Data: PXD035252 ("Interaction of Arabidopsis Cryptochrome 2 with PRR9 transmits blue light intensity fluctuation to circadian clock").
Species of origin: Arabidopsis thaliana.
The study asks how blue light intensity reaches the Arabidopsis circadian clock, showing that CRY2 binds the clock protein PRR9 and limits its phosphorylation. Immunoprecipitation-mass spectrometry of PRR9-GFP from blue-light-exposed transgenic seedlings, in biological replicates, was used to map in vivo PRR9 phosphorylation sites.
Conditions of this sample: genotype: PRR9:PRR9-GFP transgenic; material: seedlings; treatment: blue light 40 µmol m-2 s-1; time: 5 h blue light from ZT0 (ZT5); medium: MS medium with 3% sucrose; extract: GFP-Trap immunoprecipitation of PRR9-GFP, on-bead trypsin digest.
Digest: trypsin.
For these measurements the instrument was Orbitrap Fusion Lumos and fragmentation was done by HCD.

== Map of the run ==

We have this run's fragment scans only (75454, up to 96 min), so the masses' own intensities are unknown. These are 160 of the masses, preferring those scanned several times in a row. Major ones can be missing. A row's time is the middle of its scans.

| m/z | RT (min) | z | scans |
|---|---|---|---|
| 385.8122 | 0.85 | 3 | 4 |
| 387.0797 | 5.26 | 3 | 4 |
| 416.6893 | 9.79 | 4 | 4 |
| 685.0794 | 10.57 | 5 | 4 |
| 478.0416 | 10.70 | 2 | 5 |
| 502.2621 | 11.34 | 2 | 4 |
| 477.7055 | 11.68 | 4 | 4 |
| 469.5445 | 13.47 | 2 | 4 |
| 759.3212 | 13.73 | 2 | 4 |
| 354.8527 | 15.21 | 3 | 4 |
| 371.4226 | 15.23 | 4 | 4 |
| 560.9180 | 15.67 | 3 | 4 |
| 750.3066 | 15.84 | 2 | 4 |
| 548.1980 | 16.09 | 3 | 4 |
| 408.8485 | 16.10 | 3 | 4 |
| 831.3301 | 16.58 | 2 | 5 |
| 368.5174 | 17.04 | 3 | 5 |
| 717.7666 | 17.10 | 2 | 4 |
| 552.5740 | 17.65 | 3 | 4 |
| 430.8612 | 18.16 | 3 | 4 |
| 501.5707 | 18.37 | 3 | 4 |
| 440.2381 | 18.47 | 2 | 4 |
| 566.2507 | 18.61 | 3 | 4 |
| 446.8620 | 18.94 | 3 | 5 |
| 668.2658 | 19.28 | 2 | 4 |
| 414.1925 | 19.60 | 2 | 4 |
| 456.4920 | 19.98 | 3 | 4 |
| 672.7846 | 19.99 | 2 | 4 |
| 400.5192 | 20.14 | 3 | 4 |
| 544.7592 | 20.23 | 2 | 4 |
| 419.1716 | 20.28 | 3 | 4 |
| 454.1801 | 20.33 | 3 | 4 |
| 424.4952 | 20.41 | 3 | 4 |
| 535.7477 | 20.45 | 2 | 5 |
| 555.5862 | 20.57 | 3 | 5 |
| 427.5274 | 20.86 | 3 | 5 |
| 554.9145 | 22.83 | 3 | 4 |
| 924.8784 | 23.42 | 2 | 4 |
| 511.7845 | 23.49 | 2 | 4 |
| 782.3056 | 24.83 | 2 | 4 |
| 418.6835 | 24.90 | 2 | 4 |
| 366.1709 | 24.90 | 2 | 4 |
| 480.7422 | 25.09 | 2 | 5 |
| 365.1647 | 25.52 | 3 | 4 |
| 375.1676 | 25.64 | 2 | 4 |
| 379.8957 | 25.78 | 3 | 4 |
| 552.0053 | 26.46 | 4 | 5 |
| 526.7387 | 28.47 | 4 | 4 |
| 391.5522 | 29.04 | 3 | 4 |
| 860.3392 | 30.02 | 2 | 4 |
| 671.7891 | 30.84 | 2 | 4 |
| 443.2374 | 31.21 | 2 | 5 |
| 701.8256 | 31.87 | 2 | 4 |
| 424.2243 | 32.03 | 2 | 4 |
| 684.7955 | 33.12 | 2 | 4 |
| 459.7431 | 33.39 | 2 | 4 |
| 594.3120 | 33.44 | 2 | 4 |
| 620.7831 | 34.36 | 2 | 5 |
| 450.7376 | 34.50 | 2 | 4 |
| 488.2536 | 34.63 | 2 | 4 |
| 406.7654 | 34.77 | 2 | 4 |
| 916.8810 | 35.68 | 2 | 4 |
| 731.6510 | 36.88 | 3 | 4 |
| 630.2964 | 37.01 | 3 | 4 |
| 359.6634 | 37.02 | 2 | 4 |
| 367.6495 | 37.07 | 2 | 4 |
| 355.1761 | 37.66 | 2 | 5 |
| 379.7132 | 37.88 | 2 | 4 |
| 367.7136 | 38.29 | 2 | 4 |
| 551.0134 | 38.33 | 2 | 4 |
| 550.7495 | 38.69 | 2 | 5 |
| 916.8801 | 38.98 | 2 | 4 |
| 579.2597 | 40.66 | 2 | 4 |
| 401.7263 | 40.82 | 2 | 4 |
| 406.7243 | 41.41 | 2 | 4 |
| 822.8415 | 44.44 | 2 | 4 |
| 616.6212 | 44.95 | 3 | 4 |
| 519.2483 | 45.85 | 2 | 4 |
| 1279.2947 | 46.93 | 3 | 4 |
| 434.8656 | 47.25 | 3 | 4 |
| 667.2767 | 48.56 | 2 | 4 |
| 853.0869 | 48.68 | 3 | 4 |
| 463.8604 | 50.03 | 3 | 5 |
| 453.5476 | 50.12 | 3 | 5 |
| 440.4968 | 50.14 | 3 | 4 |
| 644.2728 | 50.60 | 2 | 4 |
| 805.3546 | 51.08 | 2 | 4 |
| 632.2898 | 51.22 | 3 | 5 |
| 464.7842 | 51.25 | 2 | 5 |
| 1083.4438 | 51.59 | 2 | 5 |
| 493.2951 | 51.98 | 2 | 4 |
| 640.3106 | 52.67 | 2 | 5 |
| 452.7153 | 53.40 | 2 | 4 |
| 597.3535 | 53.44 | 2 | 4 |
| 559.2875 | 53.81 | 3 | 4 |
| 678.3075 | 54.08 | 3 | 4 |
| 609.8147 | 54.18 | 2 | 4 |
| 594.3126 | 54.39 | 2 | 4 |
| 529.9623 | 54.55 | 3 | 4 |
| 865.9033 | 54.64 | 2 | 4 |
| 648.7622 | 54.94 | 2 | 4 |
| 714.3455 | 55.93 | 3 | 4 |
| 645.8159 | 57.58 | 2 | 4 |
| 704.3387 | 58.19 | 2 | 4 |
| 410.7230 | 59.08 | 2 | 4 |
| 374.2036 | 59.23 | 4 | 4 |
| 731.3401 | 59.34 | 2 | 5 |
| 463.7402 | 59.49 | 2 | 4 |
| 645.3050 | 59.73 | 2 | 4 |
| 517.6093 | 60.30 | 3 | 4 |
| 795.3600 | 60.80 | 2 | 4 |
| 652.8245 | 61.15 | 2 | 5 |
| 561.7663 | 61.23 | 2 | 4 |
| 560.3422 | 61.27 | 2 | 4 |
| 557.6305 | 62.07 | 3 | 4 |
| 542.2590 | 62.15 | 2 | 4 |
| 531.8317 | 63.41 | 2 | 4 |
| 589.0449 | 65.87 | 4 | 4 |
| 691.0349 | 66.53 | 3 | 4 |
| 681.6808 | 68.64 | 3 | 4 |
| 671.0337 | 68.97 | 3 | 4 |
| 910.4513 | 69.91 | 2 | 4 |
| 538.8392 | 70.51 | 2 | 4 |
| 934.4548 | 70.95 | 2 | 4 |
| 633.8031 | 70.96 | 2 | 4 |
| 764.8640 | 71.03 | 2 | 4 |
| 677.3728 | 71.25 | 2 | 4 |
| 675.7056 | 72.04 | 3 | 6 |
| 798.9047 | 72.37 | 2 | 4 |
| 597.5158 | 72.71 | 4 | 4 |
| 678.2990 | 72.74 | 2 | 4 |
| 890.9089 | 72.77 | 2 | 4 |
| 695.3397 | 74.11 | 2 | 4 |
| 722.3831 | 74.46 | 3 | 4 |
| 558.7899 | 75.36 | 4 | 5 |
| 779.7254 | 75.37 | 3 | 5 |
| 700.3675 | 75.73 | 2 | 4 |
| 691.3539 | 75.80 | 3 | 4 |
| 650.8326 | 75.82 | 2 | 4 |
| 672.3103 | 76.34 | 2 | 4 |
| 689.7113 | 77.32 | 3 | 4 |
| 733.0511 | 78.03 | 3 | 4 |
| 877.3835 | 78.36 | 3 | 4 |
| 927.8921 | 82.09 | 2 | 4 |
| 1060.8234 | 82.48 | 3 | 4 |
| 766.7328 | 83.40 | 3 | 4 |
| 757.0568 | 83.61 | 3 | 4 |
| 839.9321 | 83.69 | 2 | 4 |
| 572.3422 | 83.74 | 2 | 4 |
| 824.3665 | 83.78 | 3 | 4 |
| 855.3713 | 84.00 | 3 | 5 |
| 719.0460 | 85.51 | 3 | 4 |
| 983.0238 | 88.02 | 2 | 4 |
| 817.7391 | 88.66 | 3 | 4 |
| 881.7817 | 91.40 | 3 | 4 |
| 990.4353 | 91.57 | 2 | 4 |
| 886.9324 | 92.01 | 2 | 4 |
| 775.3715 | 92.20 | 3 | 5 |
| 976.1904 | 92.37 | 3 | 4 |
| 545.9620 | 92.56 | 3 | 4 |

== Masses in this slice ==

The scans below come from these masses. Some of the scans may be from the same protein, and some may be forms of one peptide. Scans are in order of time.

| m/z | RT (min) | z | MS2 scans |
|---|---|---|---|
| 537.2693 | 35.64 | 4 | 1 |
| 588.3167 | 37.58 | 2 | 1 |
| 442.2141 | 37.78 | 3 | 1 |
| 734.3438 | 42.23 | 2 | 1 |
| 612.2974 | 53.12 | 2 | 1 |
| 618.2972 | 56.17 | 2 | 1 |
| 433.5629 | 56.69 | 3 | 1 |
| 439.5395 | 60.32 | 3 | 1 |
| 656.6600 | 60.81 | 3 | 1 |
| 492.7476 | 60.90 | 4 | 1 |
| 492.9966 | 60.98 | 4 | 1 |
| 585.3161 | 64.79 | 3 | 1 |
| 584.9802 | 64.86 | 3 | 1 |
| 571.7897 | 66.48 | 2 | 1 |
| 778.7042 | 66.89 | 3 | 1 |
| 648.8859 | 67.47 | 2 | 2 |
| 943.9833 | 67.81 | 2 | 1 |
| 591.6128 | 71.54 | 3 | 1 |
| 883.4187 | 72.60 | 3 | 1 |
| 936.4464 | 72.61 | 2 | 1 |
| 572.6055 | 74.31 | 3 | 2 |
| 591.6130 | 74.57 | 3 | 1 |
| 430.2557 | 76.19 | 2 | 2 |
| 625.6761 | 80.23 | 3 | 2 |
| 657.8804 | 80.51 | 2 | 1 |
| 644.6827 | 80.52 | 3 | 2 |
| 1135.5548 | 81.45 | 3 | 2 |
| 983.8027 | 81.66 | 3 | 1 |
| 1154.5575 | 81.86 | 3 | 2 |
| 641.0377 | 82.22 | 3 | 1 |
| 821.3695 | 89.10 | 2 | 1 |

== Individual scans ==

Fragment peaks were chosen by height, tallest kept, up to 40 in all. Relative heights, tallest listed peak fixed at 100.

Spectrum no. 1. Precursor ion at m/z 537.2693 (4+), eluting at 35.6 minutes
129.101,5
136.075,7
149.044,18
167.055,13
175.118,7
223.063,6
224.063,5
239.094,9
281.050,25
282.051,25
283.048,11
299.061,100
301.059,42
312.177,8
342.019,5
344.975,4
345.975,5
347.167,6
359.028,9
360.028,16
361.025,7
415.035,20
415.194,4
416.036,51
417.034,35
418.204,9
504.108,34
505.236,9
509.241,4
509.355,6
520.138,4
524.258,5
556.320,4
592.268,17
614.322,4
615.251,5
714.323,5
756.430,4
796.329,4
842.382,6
Call: VPNSHPRPPVYGYGTPDHR, probability 0.60
Assignments:
  312.177 y2
  136.075 imm. Y
  175.118 y1
  524.258 y4
  614.322 b11-NH3²⁺

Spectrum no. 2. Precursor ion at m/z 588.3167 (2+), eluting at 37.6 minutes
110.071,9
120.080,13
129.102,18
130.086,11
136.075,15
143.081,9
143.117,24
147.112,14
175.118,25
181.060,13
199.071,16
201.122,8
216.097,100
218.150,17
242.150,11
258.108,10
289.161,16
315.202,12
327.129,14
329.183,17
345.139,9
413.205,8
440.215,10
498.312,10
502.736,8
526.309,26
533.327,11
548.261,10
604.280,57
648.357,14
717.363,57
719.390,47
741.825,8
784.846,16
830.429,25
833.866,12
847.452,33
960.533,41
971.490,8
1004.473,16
Call: SQLQADTTLAK, probability 0.99
Assignments:
  216.097 b2
  719.390 y7
  960.533 y9
  847.452 y8
  830.429 y8-NH3
  129.102 y1-H2O
  329.183 b3
  218.150 y2
  199.071 b2-NH3
  648.357 y6
  147.112 y1
  242.150 int(QL)
  533.327 y5
  130.086 y1-NH3
  440.215 b4-NH3
  201.122 y2-NH3

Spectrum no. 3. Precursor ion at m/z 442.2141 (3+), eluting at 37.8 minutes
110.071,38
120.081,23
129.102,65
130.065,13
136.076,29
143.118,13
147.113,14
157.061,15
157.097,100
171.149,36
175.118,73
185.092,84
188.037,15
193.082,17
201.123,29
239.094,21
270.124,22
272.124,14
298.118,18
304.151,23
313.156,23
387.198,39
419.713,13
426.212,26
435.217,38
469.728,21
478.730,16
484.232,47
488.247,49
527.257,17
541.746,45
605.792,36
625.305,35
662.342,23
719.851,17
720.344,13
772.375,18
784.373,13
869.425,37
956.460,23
Call: SPSPSPFHTPDR, probability 0.99
Assignments:
  157.097 a2
  185.092 b2
  175.118 y1
  488.247 y4
  387.198 y3
  110.071 imm. H
  435.217 y7²⁺
  869.425 y7
  625.305 y5
  426.212 y7-H2O²⁺
  313.156 y5²⁺
  120.081 imm. F
  956.460 y8
  304.151 y5-H2O²⁺
  772.375 y6
  527.257 y9²⁺
  478.730 y8²⁺
  272.124 b3

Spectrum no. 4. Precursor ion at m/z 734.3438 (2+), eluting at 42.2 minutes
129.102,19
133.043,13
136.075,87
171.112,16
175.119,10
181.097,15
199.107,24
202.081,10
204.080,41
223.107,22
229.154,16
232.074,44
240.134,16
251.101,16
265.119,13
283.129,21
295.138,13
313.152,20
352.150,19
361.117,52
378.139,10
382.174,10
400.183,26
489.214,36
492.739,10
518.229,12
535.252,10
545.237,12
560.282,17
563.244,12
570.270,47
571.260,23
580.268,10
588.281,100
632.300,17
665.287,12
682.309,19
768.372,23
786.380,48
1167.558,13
Call: C(cam)AEKVPTPTNSYT, probability 0.99
Assignments:
  588.281 b5
  136.075 imm. Y
  361.117 b3
  786.380 b7
  570.270 b5-H2O
  232.074 b2
  204.080 a2
  489.214 b4
  400.183 int(PTNS)
  199.107 int(PT)
  571.260 b5-NH3
  768.372 b7-H2O
  223.107 int(SY-CO)
  283.129 y2
  313.152 int(PTN)
  682.309 y6
  352.150 y3-H2O
  171.112 int(PT-CO)
  251.101 int(SY)
  181.097 int(PT-H2O)
  295.138 int(PTN-H2O)
  133.043 a1
  265.119 y2-H2O
  1167.558 b11-H2O
  665.287 y6-NH3
  563.244 int(PTNSY)
  492.739 b9²⁺
  202.081 int(NS)

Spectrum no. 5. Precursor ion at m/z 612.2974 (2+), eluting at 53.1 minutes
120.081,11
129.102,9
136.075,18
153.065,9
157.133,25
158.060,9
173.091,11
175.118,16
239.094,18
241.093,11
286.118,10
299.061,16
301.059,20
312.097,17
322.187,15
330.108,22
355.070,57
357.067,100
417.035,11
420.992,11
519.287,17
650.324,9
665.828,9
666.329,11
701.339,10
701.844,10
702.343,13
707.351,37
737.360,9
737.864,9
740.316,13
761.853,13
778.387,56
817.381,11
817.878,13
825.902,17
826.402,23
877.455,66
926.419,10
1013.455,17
Call: IPSSVSESDFR, probability 0.90
Assignments:
  1013.455 y9
  175.118 y1
  322.187 y2
  740.316 y6
  120.081 imm. F
  926.419 y8

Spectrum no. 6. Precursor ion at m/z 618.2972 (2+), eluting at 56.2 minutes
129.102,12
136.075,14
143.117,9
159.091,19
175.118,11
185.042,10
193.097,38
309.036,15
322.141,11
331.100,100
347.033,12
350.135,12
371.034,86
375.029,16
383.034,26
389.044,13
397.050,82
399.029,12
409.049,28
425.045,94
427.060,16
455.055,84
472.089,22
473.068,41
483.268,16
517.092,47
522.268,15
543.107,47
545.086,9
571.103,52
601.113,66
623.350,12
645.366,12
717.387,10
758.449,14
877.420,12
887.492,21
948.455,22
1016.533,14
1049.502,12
Call: WTAC(cam)SEVLNR, probability 0.90
Assignments:
  948.455 y8
  159.091 imm. W
  1049.502 y9
  877.420 y7
  175.118 y1
  717.387 y6

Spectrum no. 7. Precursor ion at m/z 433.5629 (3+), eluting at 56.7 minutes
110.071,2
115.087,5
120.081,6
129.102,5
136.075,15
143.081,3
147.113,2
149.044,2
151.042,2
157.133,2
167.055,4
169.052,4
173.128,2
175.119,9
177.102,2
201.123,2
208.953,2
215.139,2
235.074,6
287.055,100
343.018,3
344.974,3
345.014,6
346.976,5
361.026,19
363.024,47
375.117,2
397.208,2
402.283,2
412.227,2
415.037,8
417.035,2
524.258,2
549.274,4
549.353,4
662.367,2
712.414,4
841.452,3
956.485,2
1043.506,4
Call: AALSDEYFVKR, probability 0.99
Assignments:
  136.075 imm. Y
  175.119 y1
  120.081 imm. F
  115.087 a2
  549.353 y4
  712.414 y5
  1043.506 y8
  841.452 y6
  143.081 b2
  956.485 y7
  402.283 y3
  412.227 y6-H2O²⁺

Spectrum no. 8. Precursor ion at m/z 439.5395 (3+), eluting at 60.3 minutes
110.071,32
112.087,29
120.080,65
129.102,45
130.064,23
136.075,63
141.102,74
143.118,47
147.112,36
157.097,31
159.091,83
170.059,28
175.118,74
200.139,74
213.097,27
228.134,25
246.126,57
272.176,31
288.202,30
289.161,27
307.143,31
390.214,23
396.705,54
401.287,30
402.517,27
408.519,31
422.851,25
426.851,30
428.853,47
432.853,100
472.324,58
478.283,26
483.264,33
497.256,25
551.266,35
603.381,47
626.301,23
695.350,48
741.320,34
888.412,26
Call: IWEFDEAHNR, probability 0.90
Assignments:
  159.091 imm. W
  175.118 y1
  120.080 imm. F
  741.320 y6
  110.071 imm. H
  272.176 a2
  112.087 imm. R-NH3
  289.161 y2
  497.256 y4
  626.301 y5

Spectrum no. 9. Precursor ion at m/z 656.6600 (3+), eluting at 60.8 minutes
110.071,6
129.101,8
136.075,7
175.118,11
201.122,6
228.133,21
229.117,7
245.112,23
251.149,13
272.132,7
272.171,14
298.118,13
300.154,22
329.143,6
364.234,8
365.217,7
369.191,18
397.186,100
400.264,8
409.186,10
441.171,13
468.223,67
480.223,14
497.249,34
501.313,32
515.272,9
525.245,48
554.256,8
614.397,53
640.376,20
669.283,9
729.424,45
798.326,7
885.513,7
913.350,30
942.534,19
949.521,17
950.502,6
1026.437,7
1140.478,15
Call: DTSHIDEDLGGVDITKPR, probability 0.99
Assignments:
  614.397 y5
  729.424 y6
  501.313 y4
  913.350 b8
  228.133 int(LGG)
  942.534 y9
  1140.478 b11
  272.171 y2
  441.171 b4
  175.118 y1
  669.283 b6
  400.264 y3
  554.256 b5
  885.513 y8
  365.217 y6²⁺
  798.326 b7
  1026.437 b9
  329.143 int(GGVD)
  110.071 imm. H

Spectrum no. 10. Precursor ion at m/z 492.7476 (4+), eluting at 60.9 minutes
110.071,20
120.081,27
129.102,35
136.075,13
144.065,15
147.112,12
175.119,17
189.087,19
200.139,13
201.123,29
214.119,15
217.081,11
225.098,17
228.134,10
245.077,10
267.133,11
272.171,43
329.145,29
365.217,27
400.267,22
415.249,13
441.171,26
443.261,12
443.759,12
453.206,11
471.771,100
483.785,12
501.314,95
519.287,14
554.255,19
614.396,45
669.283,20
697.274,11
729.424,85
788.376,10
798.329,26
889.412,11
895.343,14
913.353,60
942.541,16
Same neutral mass as scan 9, in a different charge state and at about the same time. Recurring here: scan 9's y1, y2, y3, y4, y5, y6, y6²⁺ and y9.
Call: DTSHIDEDLGGVDITKPR, probability 0.99
Assignments:
  471.771 y9²⁺
  501.314 y4
  729.424 y6
  913.353 b8
  614.396 y5
  272.171 y2
  329.145 int(GGVD)
  365.217 y6²⁺
  441.171 b4
  798.329 b7
  400.267 y3
  110.071 imm. H
  669.283 b6
  554.255 b5
  189.087 a2
  175.119 y1
  225.098 int(SH)
  942.541 y9
  214.119 int(GGV)
  895.343 b8-H2O
  443.759 y8²⁺ iso1
  443.261 y8²⁺
  453.206 int(SHID)
  217.081 b2
  228.134 int(LGG)
  245.077 int(DE)

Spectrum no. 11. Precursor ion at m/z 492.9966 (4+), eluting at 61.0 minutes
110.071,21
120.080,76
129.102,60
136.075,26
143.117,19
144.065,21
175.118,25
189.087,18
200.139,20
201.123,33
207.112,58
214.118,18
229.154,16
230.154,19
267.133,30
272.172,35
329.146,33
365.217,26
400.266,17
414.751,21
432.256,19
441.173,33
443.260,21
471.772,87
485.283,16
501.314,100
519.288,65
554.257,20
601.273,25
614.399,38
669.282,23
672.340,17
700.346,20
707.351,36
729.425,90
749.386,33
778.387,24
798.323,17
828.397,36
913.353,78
Call: DTSHIDEDLGGVDITKPR picked at isotope +1, probability 0.99
Assignments:
  501.314 y4
  729.425 y6
  471.772 y9²⁺
  913.353 b8
  614.399 y5
  272.172 y2
  441.173 b4
  329.146 int(GGVD)
  365.217 y6²⁺
  175.118 y1
  669.282 b6
  110.071 imm. H
  414.751 y7²⁺
  443.260 y8²⁺
  554.257 b5
  214.118 int(GGV)
  189.087 a2
  400.266 y3
  798.323 b7

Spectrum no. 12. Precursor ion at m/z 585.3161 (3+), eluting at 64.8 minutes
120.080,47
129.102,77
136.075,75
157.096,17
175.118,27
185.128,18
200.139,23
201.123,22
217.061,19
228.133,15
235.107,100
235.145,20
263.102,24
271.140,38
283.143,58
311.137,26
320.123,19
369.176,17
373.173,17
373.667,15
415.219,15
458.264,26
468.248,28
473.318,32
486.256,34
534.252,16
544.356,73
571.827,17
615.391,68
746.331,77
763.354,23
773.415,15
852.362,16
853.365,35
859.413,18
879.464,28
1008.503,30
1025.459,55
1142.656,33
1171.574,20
Call: DFGYKPTTDLAAGLRK picked at isotope +1, probability 0.90
Assignments:
  235.107 a2
  129.102 y1-H2O
  136.075 imm. Y
  544.356 y5
  615.391 y6
  1025.459 b9
  120.080 imm. F
  1142.656 y11
  473.318 y4
  263.102 b2
  200.139 y3-NH3²⁺
  320.123 b3
  185.128 int(LA)
  571.827 y11²⁺

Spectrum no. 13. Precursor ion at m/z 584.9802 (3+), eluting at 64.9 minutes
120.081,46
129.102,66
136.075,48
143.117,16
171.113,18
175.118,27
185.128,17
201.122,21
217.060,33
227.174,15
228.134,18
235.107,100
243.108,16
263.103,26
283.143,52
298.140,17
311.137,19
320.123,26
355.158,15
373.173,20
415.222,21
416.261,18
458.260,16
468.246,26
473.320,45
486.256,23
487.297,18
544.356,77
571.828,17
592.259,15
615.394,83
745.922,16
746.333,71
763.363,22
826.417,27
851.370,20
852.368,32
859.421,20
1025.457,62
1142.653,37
Call: DFGYKPTTDLAAGLRK, probability 0.90
Assignments:
  235.107 a2
  615.394 y6
  544.356 y5
  129.102 y1-H2O
  1025.457 b9
  136.075 imm. Y
  120.081 imm. F
  473.320 y4
  1142.653 y11
  320.123 b3
  263.103 b2
  171.113 int(GL)
  571.828 y11²⁺
  185.128 int(LA)
  143.117 int(GL-CO)
  745.922 y14²⁺

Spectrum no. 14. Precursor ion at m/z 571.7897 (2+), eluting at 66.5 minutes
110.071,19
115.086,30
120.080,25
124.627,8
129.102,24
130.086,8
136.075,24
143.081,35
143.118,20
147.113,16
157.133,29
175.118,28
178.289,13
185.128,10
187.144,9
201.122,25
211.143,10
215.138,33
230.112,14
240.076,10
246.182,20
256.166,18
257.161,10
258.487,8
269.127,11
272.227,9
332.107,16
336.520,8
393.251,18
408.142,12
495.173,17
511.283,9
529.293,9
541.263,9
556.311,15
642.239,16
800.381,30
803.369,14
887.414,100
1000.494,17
Against scan 7, this peptide measures about 156.10 Da lighter. Recurring here: scan 7's b2. Shifted by that mass: that scan's y3 to 246.182 (y2 here), y4 to 393.251 (y3 here), y5 to 556.311 (y4 here), y7 to 800.381 (y6 here), y8 to 887.414 (y7 here).
Call: AALSDEYFVK, probability 0.99
Assignments:
  887.414 y7
  143.081 b2
  115.086 a2
  800.381 y6
  157.133 int(AL-CO)
  201.122 int(LS)
  120.080 imm. F
  136.075 imm. Y
  129.102 y1-H2O
  246.182 y2
  393.251 y3
  256.166 b3
  1000.494 y8
  495.173 int(SDEY)
  332.107 int(SDE)
  147.113 y1
  556.311 y4
  408.142 int(DEY)
  185.128 int(AL)
  130.086 y1-NH3

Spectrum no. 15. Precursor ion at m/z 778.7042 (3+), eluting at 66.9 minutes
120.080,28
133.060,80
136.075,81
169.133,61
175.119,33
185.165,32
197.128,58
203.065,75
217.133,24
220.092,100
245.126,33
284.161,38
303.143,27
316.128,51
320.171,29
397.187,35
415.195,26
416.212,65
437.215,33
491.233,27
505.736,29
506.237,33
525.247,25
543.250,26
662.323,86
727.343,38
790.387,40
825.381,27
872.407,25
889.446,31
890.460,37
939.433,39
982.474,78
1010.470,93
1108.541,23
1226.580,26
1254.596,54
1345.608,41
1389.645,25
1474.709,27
Call: YRPSSAYNAPFYTTNGGAPVSN, probability 0.90
Assignments:
  220.092 y2
  1010.470 b9
  662.323 b6
  136.075 imm. Y
  133.060 y1
  982.474 a9
  203.065 y2-NH3
  416.212 y4
  169.133 int(PV-CO)
  197.128 int(PV)
  1254.596 b11
  939.433 b8
  284.161 int(PVS)
  506.237 b9²⁺ iso1
  245.126 int(PF)
  505.736 b9²⁺
  320.171 b2
  120.080 imm. F
  825.381 b7
  303.143 b2-NH3
  217.133 int(PF-CO)

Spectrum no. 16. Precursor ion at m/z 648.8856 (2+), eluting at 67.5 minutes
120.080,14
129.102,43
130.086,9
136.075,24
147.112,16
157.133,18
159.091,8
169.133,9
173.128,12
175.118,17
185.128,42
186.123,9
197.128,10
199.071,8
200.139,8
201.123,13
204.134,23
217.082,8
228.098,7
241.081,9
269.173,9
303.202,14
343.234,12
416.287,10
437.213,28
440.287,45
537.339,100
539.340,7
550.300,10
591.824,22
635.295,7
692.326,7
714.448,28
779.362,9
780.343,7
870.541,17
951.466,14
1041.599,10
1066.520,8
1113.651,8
Call: IAAGNGVGQILVGK, probability 0.99
Assignments:
  129.102 y1-H2O
  185.128 b2
  714.448 y7
  204.134 y2
  157.133 a2
  870.541 y9
  147.112 y1
  303.202 y3
  416.287 y4
  1041.599 y11
  186.123 y2-H2O
  130.086 y1-NH3

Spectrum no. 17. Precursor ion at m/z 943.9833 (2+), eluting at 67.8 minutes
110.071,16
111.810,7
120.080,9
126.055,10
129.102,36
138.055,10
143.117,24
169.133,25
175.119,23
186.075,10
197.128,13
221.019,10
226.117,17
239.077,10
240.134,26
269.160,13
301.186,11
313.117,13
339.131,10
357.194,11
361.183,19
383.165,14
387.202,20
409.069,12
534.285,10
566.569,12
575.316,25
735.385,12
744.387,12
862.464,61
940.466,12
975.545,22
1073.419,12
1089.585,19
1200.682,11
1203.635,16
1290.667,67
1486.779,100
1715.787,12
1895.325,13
Call: TNGGAPVSNNISSLTIGER, probability 0.99
Assignments:
  1486.779 y14
  1290.667 y12
  862.464 y8
  169.133 int(PV-CO)
  575.316 y5
  175.119 y1
  975.545 y9
  361.183 y3
  1089.585 y10
  226.117 int(GAP)
  1203.635 y11
  383.165 b5-H2O
  313.117 b4-NH3
  197.128 int(PV)
  735.385 y14-NH3²⁺

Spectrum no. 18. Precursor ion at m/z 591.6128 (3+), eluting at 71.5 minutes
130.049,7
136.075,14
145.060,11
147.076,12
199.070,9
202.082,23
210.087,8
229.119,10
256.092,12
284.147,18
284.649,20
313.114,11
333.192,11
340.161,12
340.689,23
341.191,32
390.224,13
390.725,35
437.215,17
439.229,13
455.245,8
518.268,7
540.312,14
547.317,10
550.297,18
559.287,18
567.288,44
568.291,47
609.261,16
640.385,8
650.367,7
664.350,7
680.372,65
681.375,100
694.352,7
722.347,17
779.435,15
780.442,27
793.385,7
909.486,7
Call: DLH(cam)DAIASGNYPEWK, probability 0.30
Assignments:
  559.287 y4
  722.347 b6
  609.261 b5
  136.075 imm. Y
  333.192 y2
  229.119 b2
  793.385 b7
  694.352 a6

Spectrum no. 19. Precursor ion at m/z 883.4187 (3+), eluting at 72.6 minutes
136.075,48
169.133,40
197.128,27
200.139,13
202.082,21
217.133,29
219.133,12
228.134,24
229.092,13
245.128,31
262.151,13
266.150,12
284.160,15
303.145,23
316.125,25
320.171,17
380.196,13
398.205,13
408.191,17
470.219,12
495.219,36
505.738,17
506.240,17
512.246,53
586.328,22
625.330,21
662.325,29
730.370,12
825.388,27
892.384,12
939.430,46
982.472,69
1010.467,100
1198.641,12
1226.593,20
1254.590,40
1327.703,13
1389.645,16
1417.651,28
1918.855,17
Compared with scan 15, the neutral mass is about 314.14 Da heavier. The peaks in common include scan 15's b2, b6, b7, b8, b9, b9²⁺ and b11. Moved by the same mass: that scan's y4 to 730.370 (y7 here).
Call: YRPSSAYNAPFYTTNGGAPVSNNIS, probability 0.90
Assignments:
  1010.467 b9
  982.472 a9
  512.246 int(PVSNN)
  136.075 imm. Y
  939.430 b8
  1254.590 b11
  169.133 int(PV-CO)
  245.128 int(PF)
  662.325 b6
  217.133 int(PF-CO)
  1417.651 b12
  197.128 int(PV)
  825.388 b7
  316.125 int(SNN)
  228.134 int(NI)
  303.145 b2-NH3
  202.082 int(SN)
  625.330 int(PVSNNI)
  1226.593 a11
  506.240 b9²⁺ iso1
  505.738 b9²⁺
  408.191 int(PFY)
  1918.855 b18
  320.171 b2
  284.160 int(PVS)
  200.139 int(NI-CO)
  229.092 int(NN)
  398.205 int(PVSN)
  266.150 int(PVS-H2O)
  219.133 y2
  470.219 b8²⁺
  730.370 y7

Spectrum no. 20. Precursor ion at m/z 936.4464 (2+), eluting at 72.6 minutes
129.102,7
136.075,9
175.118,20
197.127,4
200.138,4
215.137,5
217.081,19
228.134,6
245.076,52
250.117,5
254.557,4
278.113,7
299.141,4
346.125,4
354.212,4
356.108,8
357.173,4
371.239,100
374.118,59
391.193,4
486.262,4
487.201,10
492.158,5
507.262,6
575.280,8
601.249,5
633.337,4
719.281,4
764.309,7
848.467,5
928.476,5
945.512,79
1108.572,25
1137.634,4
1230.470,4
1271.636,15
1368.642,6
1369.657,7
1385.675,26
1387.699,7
Call: DEEINYYPSKFDPVR, probability 0.99
Assignments:
  371.239 y3
  945.512 y8
  374.118 b3
  245.076 b2
  1385.675 y11
  1108.572 y9
  175.118 y1
  217.081 a2
  1271.636 y10
  487.201 b4
  136.075 imm. Y
  356.108 b3-H2O
  575.280 int(PSKFD)
  764.309 b6
  278.113 int(NY)
  1369.657 y11-NH3 iso1
  228.134 int(IN)
  1368.642 y11-NH3
  250.117 int(NY-CO)
  848.467 y7
  601.249 b5
  928.476 y8-NH3
  357.173 int(EIN)
  200.138 int(IN-CO)
  346.125 a3
  633.337 y5
  197.127 int(PV)
  354.212 y3-NH3
  486.262 y4

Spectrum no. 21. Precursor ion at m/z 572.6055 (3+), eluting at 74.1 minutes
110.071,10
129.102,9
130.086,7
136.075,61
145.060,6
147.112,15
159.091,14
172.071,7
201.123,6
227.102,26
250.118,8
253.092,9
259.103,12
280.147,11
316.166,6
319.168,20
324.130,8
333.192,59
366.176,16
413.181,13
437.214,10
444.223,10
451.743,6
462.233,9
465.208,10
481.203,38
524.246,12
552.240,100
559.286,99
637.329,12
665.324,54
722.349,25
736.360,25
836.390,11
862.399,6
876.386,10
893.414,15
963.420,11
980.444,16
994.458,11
Call: DLHDAIASGNYPEWK, probability 0.99
Assignments:
  552.240 b5
  559.286 y4
  136.075 imm. Y
  333.192 y2
  665.324 b6
  481.203 b4
  227.102 int(PE)
  722.349 y5
  736.360 b7
  366.176 b3
  980.444 y8
  893.414 y7
  147.112 y1
  159.091 imm. W
  413.181 int(PEW)
  637.329 a6
  524.246 a5
  259.103 int(SGN)
  994.458 b10
  963.420 y8-NH3
  280.147 y4²⁺
  836.390 y6
  110.071 imm. H
  876.386 y7-NH3
  444.223 y3-H2O
  437.214 int(LHDA)
  129.102 y1-H2O
  253.092 int(HD)
  462.233 y3
  324.130 int(HDA)
  130.086 y1-NH3
  172.071 int(GN)
  316.166 y2-NH3
  862.399 b9-H2O
  145.060 int(SG)
  201.123 a2

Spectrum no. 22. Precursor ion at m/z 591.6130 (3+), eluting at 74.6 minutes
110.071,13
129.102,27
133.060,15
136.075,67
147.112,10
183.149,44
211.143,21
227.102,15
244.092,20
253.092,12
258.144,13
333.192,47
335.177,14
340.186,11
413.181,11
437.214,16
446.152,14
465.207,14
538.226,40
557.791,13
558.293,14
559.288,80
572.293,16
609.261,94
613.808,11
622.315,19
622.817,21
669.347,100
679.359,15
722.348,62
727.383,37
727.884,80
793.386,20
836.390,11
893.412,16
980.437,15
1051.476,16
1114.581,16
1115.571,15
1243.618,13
Call: (cam)-DLHDAIASGNYPEWK, probability 0.40; else DLH(cam)DAIASGNYPEWK, probability 0.25
Assignments, assuming the first:
  609.261 b5
  559.288 y4
  136.075 imm. Y
  722.348 b6
  333.192 y2
  538.226 b4
  129.102 y1-H2O
  793.386 b7
  437.214 int(LHDA)
  893.412 y7
  1051.476 b10
  227.102 int(PE)
  980.437 y8
  258.144 a2
  110.071 imm. H
  253.092 int(HD)
  836.390 y6
  413.181 int(PEW)
  147.112 y1

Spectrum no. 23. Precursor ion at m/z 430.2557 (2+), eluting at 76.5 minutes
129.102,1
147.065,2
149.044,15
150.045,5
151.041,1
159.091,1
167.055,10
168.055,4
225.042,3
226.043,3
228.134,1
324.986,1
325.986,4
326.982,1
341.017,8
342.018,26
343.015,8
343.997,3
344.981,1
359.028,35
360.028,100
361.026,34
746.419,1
Call: INVSWLK, probability 0.90
Assignments:
  129.102 y1-H2O
  159.091 imm. W
  228.134 b2
  746.419 y6

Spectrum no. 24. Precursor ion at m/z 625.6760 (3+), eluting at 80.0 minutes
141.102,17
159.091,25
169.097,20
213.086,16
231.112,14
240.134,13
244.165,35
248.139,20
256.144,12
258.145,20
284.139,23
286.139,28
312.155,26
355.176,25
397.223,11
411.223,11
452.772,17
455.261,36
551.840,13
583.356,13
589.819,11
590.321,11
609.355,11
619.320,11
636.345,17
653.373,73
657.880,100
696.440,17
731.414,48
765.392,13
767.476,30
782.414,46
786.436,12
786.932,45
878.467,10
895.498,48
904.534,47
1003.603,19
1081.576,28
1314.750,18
Call: DGIQFPDVVHALKPNPK, probability 0.99
Assignments:
  657.880 y12²⁺
  731.414 y13²⁺
  904.534 y8
  786.932 y14-NH3²⁺
  455.261 y4
  244.165 y2
  767.476 y7
  286.139 b3
  312.155 int(PDV)
  258.145 a3
  1003.603 y9
  1314.750 y12
  452.772 y8²⁺
  696.440 y6
  213.086 int(PD)
  583.356 y5
  551.840 y10²⁺
  786.436 y14-H2O²⁺
  619.320 int(PDVVHA)
  609.355 y11²⁺
  411.223 int(PDVV)

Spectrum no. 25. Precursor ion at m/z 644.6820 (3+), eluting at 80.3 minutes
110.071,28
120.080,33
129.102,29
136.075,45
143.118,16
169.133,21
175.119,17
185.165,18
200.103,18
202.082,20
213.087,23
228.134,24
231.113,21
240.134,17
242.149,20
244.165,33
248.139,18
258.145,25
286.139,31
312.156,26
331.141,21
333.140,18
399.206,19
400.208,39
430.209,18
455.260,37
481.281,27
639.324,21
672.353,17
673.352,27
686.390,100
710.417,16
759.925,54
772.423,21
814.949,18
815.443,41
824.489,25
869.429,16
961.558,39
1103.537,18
Call: DGIQFPDVVH(cam)ALKPNPK, probability 0.25; else DGIQFPDVVHALK(cam)PNPK, probability 0.15
Assignments, assuming the first:
  686.390 y12²⁺
  759.925 y13²⁺
  815.443 y14-NH3²⁺
  961.558 y8
  455.260 y4
  120.080 imm. F
  244.165 y2
  286.139 b3
  129.102 y1-H2O
  110.071 imm. H
  481.281 y8²⁺
  312.156 int(PDV)
  258.145 a3
  228.134 y4²⁺
  213.087 int(PD)
  242.149 int(IQ)
  814.949 y14-H2O²⁺

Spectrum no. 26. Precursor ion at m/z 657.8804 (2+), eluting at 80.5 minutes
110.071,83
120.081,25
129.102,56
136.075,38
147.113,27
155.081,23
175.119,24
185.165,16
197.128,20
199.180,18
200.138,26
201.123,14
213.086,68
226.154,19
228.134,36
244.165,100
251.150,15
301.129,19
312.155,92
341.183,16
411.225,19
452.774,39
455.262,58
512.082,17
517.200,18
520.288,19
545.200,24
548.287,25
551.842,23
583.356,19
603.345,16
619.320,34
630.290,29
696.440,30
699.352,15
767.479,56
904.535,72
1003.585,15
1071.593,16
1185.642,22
Relative to scan 24, the neutral mass is about 560.26 Da lighter. Shared peaks include scan 24's y2, y4, y5, y6, y7, y8, y8²⁺ and y10²⁺.
Call: PDVVHALKPNPK, probability 0.99
Assignments:
  244.165 y2
  312.155 b3
  110.071 imm. H
  904.535 y8
  213.086 b2
  455.262 y4
  129.102 y1-H2O
  767.479 y7
  452.774 y8²⁺
  619.320 b6
  696.440 y6
  147.113 y1
  548.287 b5
  551.842 y10²⁺
  226.154 y2-H2O
  520.288 a5
  583.356 y5
  411.225 b4
  341.183 y3-NH3
  1071.593 b10

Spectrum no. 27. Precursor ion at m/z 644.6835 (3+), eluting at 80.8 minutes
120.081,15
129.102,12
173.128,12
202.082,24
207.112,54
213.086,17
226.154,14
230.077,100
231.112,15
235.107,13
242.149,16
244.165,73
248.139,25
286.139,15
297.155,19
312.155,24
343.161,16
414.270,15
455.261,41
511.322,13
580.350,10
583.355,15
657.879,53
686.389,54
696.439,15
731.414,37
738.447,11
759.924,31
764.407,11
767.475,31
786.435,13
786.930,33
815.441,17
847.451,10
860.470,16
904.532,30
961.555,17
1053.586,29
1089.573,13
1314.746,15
Relative to scan 24, the neutral mass is about 57.02 Da heavier. Recurring here: scan 24's y4, y5, y6, y7, y8, y12, y12²⁺ and y13²⁺. Moved by the same mass: scan 24's b3 to 343.161.
Call: (cam)-DGIQFPDVVHALKPNPK, probability 0.60; else D(cam)GIQFPDVVHALKPNPK, probability 0.05
Assignments, assuming the first:
  230.077 b2
  244.165 y2
  657.879 y12²⁺
  455.261 y4
  731.414 y13²⁺
  786.930 y14-NH3²⁺
  767.475 y7
  904.532 y8
  202.082 a2
  312.155 int(PDV)
  213.086 int(PD)
  242.149 int(IQ)
  343.161 b3
  696.439 y6
  1314.746 y12
  120.081 imm. F
  583.355 y5
  226.154 y2-H2O
  786.435 y14-H2O²⁺
  129.102 y1-H2O

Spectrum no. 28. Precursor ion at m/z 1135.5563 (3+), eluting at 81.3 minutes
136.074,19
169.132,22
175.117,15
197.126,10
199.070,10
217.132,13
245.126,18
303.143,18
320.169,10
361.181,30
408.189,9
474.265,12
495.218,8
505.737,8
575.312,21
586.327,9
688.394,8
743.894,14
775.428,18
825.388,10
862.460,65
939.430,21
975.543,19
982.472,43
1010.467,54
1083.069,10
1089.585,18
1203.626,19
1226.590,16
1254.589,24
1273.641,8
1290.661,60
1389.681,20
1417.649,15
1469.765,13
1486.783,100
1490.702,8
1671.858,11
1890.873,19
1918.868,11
Against scan 19, this peptide measures about 756.41 Da heavier. Shared peaks include that scan's b2, b7, b8, b9, b9²⁺, b11, b12 and b18. Moved by the same mass: scan 19's y2 to 975.543 (y9 here), y7 to 1486.783 (y14 here).
Call: YRPSSAYNAPFYTTNGGAPVSNNISSLTIGER, probability 0.99
Assignments:
  1486.783 y14
  862.460 y8
  1290.661 y12
  1010.467 b9
  982.472 a9
  361.181 y3
  1254.589 b11
  169.132 int(PV-CO)
  939.430 b8
  575.312 y5
  975.543 y9
  1890.873 a18
  1203.626 y11
  136.074 imm. Y
  775.428 y7
  1089.585 y10
  245.126 int(PF)
  303.143 b2-NH3
  1226.590 a11
  1417.649 b12
  175.117 y1
  743.894 y14²⁺
  1469.765 y14-NH3
  217.132 int(PF-CO)
  474.265 y4
  1671.858 y17
  1918.868 b18
  320.169 b2
  197.126 int(PV)
  825.388 b7
  408.189 int(PFY)
  505.737 b9²⁺
  688.394 y6
  1273.641 y12-NH3

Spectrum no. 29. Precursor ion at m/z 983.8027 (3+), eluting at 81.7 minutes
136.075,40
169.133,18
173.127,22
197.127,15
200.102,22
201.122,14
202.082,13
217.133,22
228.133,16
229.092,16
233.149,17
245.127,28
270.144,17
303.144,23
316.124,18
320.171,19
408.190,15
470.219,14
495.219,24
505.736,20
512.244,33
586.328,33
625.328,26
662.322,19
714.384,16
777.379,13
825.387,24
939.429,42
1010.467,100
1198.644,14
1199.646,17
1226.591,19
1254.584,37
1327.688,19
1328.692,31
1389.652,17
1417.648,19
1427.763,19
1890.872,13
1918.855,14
Against scan 19, the neutral mass is about 301.15 Da heavier. Recurring here: that scan's b7, b8, b8²⁺, b9, b9²⁺, b11, b12 and b18.
Call: YRPSSAYNAPFYTTNGGAPVSNNISSLT, probability 0.90
Assignments:
  1010.467 b9
  939.429 b8
  136.075 imm. Y
  1254.584 b11
  512.244 int(PVSNN)
  245.127 int(PF)
  625.328 int(PVSNNI)
  825.387 b7
  303.144 b2-NH3
  217.133 int(PF-CO)
  173.127 int(IS-CO)
  505.736 b9²⁺
  320.171 b2
  662.322 b6
  1417.648 b12
  1226.591 a11
  316.124 int(SNN)
  169.133 int(PV-CO)
  233.149 y2
  1389.652 a12
  229.092 int(NN)
  228.133 int(NI)
  408.190 int(PFY)
  197.127 int(PV)
  470.219 b8²⁺
  1918.855 b18
  201.122 int(IS)
  202.082 int(SN)
  1890.872 a18

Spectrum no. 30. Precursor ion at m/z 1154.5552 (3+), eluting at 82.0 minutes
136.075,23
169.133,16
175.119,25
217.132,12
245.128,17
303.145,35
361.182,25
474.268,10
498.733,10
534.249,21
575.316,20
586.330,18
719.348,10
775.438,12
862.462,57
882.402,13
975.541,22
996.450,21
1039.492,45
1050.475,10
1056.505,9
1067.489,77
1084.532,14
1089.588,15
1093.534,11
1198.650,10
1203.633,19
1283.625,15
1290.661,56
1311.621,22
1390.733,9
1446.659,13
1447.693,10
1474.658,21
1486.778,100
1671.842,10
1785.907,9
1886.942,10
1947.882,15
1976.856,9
Call: (cam)-YRPSSAYNAPFYTTNGGAPVSNNISSLTIGER, probability 0.25
Assignments:
  1486.778 y14
  1067.489 b9
  862.462 y8
  1290.661 y12
  1039.492 a9
  361.182 y3
  175.119 y1
  136.075 imm. Y
  975.541 y9
  1311.621 b11
  996.450 b8
  1474.658 b12
  534.249 b9²⁺
  575.316 y5
  1203.633 y11
  245.128 int(PF)
  1089.588 y10
  882.402 b7
  217.132 int(PF-CO)
  775.438 y7
  474.268 y4
  719.348 b6
  1671.842 y17
  1050.475 b9-NH3
  498.733 b8²⁺
  1886.942 y19
  1785.907 y18

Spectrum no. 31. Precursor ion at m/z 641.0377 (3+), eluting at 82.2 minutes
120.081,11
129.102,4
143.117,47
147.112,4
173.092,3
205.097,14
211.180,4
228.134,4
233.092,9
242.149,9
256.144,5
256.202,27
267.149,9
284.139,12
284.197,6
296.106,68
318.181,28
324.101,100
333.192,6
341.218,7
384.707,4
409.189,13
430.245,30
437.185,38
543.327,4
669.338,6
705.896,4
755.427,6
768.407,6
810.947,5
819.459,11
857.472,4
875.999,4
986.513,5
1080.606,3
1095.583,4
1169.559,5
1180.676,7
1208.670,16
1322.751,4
Call: KPDALTNILPTLRENPK picked at isotope +1, probability 0.25
Assignments:
  147.112 y1
  129.102 y1-H2O
  857.472 y7

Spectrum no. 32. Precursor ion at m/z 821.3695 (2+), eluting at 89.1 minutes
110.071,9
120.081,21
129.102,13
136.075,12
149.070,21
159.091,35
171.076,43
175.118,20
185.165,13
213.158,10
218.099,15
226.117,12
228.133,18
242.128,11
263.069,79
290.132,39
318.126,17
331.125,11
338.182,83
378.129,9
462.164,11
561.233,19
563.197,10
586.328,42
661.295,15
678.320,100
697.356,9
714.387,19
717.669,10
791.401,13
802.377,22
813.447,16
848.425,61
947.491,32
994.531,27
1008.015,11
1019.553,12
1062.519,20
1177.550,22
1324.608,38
Call: WMFDDVGIPQDYR, probability 0.99
Assignments:
  678.320 y5
  338.182 y2
  848.425 y7
  290.132 a2
  1324.608 y11
  159.091 imm. W
  947.491 y8
  1177.550 y10
  120.081 imm. F
  1062.519 y9
  175.118 y1
  318.126 b2
  661.295 y5-NH3
  791.401 y6
  136.075 imm. Y
  226.117 int(PQ)
  378.129 int(FDD)

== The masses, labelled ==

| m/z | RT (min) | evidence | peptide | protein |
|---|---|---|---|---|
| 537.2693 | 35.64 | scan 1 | VPNSHPRPPVYGYGTPDHR (uncertain) | Phospholipase-like protein (PEARLI 4) family protein (A0A1P8B5D8), if the peptide is right |
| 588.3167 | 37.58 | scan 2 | SQLQADTTLAK | RPT2 |
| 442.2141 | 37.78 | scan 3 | SPSPSPFHTPDR | Phospholipase-like protein (PEARLI 4) family protein (A0A1P8B5D8) |
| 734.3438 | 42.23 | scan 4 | C(cam)AEKVPTPTNSYT | CAT3 |
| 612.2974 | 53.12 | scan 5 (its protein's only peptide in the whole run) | IPSSVSESDFR | hypothetical protein (A0A7G2F3V0) (rests on one peptide) |
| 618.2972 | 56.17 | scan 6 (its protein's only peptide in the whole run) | WTAC(cam)SEVLNR | SCPL25 (rests on one peptide) |
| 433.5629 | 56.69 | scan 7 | AALSDEYFVKR | CSY1 (or a close relative) |
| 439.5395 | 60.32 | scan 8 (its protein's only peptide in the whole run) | IWEFDEAHNR | SEH1 (rests on one peptide) |
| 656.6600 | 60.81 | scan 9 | DTSHIDEDLGGVDITKPR | RPT2 |
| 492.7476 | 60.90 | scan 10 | DTSHIDEDLGGVDITKPR | RPT2 |
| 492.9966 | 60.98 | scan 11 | DTSHIDEDLGGVDITKPR picked at isotope +1 | RPT2 |
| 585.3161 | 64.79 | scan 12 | DFGYKPTTDLAAGLRK picked at isotope +1 | GAE6 |
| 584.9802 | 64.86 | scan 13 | DFGYKPTTDLAAGLRK | GAE6 |
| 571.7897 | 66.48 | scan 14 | AALSDEYFVK | CSY1 (or a close relative) |
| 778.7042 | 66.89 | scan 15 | YRPSSAYNAPFYTTNGGAPVSN | CAT3 |
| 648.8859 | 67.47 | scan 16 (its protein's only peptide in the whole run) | IAAGNGVGQILVGK | PGMP (rests on one peptide) |
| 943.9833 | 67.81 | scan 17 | TNGGAPVSNNISSLTIGER | CAT3 |
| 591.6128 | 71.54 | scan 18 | DLH(cam)DAIASGNYPEWK (only a guess) | CAT3, if the peptide is right |
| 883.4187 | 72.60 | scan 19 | YRPSSAYNAPFYTTNGGAPVSNNIS | CAT3 |
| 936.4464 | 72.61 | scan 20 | DEEINYYPSKFDPVR | CAT3 |
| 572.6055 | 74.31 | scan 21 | DLHDAIASGNYPEWK | CAT3 |
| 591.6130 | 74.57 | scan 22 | (cam)-DLHDAIASGNYPEWK (only a guess) | CAT3, if the peptide is right |
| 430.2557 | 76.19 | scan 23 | INVSWLK | Phospholipase-like protein (PEARLI 4) family protein (A0A1P8B5D8) |
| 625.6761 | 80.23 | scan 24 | DGIQFPDVVHALKPNPK | CAT3 |
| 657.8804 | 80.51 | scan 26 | PDVVHALKPNPK | CAT3 |
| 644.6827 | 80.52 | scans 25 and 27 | (cam)-DGIQFPDVVHALKPNPK (uncertain) | CAT3, if the peptide is right |
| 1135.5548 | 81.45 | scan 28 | YRPSSAYNAPFYTTNGGAPVSNNISSLTIGER | CAT3 |
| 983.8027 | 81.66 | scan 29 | YRPSSAYNAPFYTTNGGAPVSNNISSLT | CAT3 |
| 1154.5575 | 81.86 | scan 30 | (cam)-YRPSSAYNAPFYTTNGGAPVSNNISSLTIGER (only a guess) | CAT3, if the peptide is right |
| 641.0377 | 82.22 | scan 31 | KPDALTNILPTLRENPK picked at isotope +1 (only a guess) | a variant or close relative of F15H11.2, if the peptide is right |
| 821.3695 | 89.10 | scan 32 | WMFDDVGIPQDYR | CAT3 |

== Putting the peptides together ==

- Scans 2, 9, 10 and 11: 2 peptides of Root phototropism protein 2 (RPT2, Q682S0). These scans cover residues 493-503 and 569-586 of its 593 residues.
- Scans 3 and 23: 2 peptides of Phospholipase-like protein (PEARLI 4) family protein (At4g38550, A0A1P8B5D8). These scans cover residues 160-171 and 545-551 of its 649 residues. Scan 1 may belong here too.
- Scans 4, 15, 17, 19, 20, 21, 24, 26, 28, 29 and 32: 11 peptides of Catalase-3 (CAT3, Q42547). These scans cover residues 6-37, 147-163, 188-200, 254-268 and 387-414 of its 492 residues. Scans 18, 22, 25, 27 and 30 may belong here too.
- Scans 7 and 14: 2 peptides of Citrate synthase 1, peroxisomal (CSY1, Q9LXS7). These scans cover residues 399-409 of its 480 residues. Each could also come from a close relative.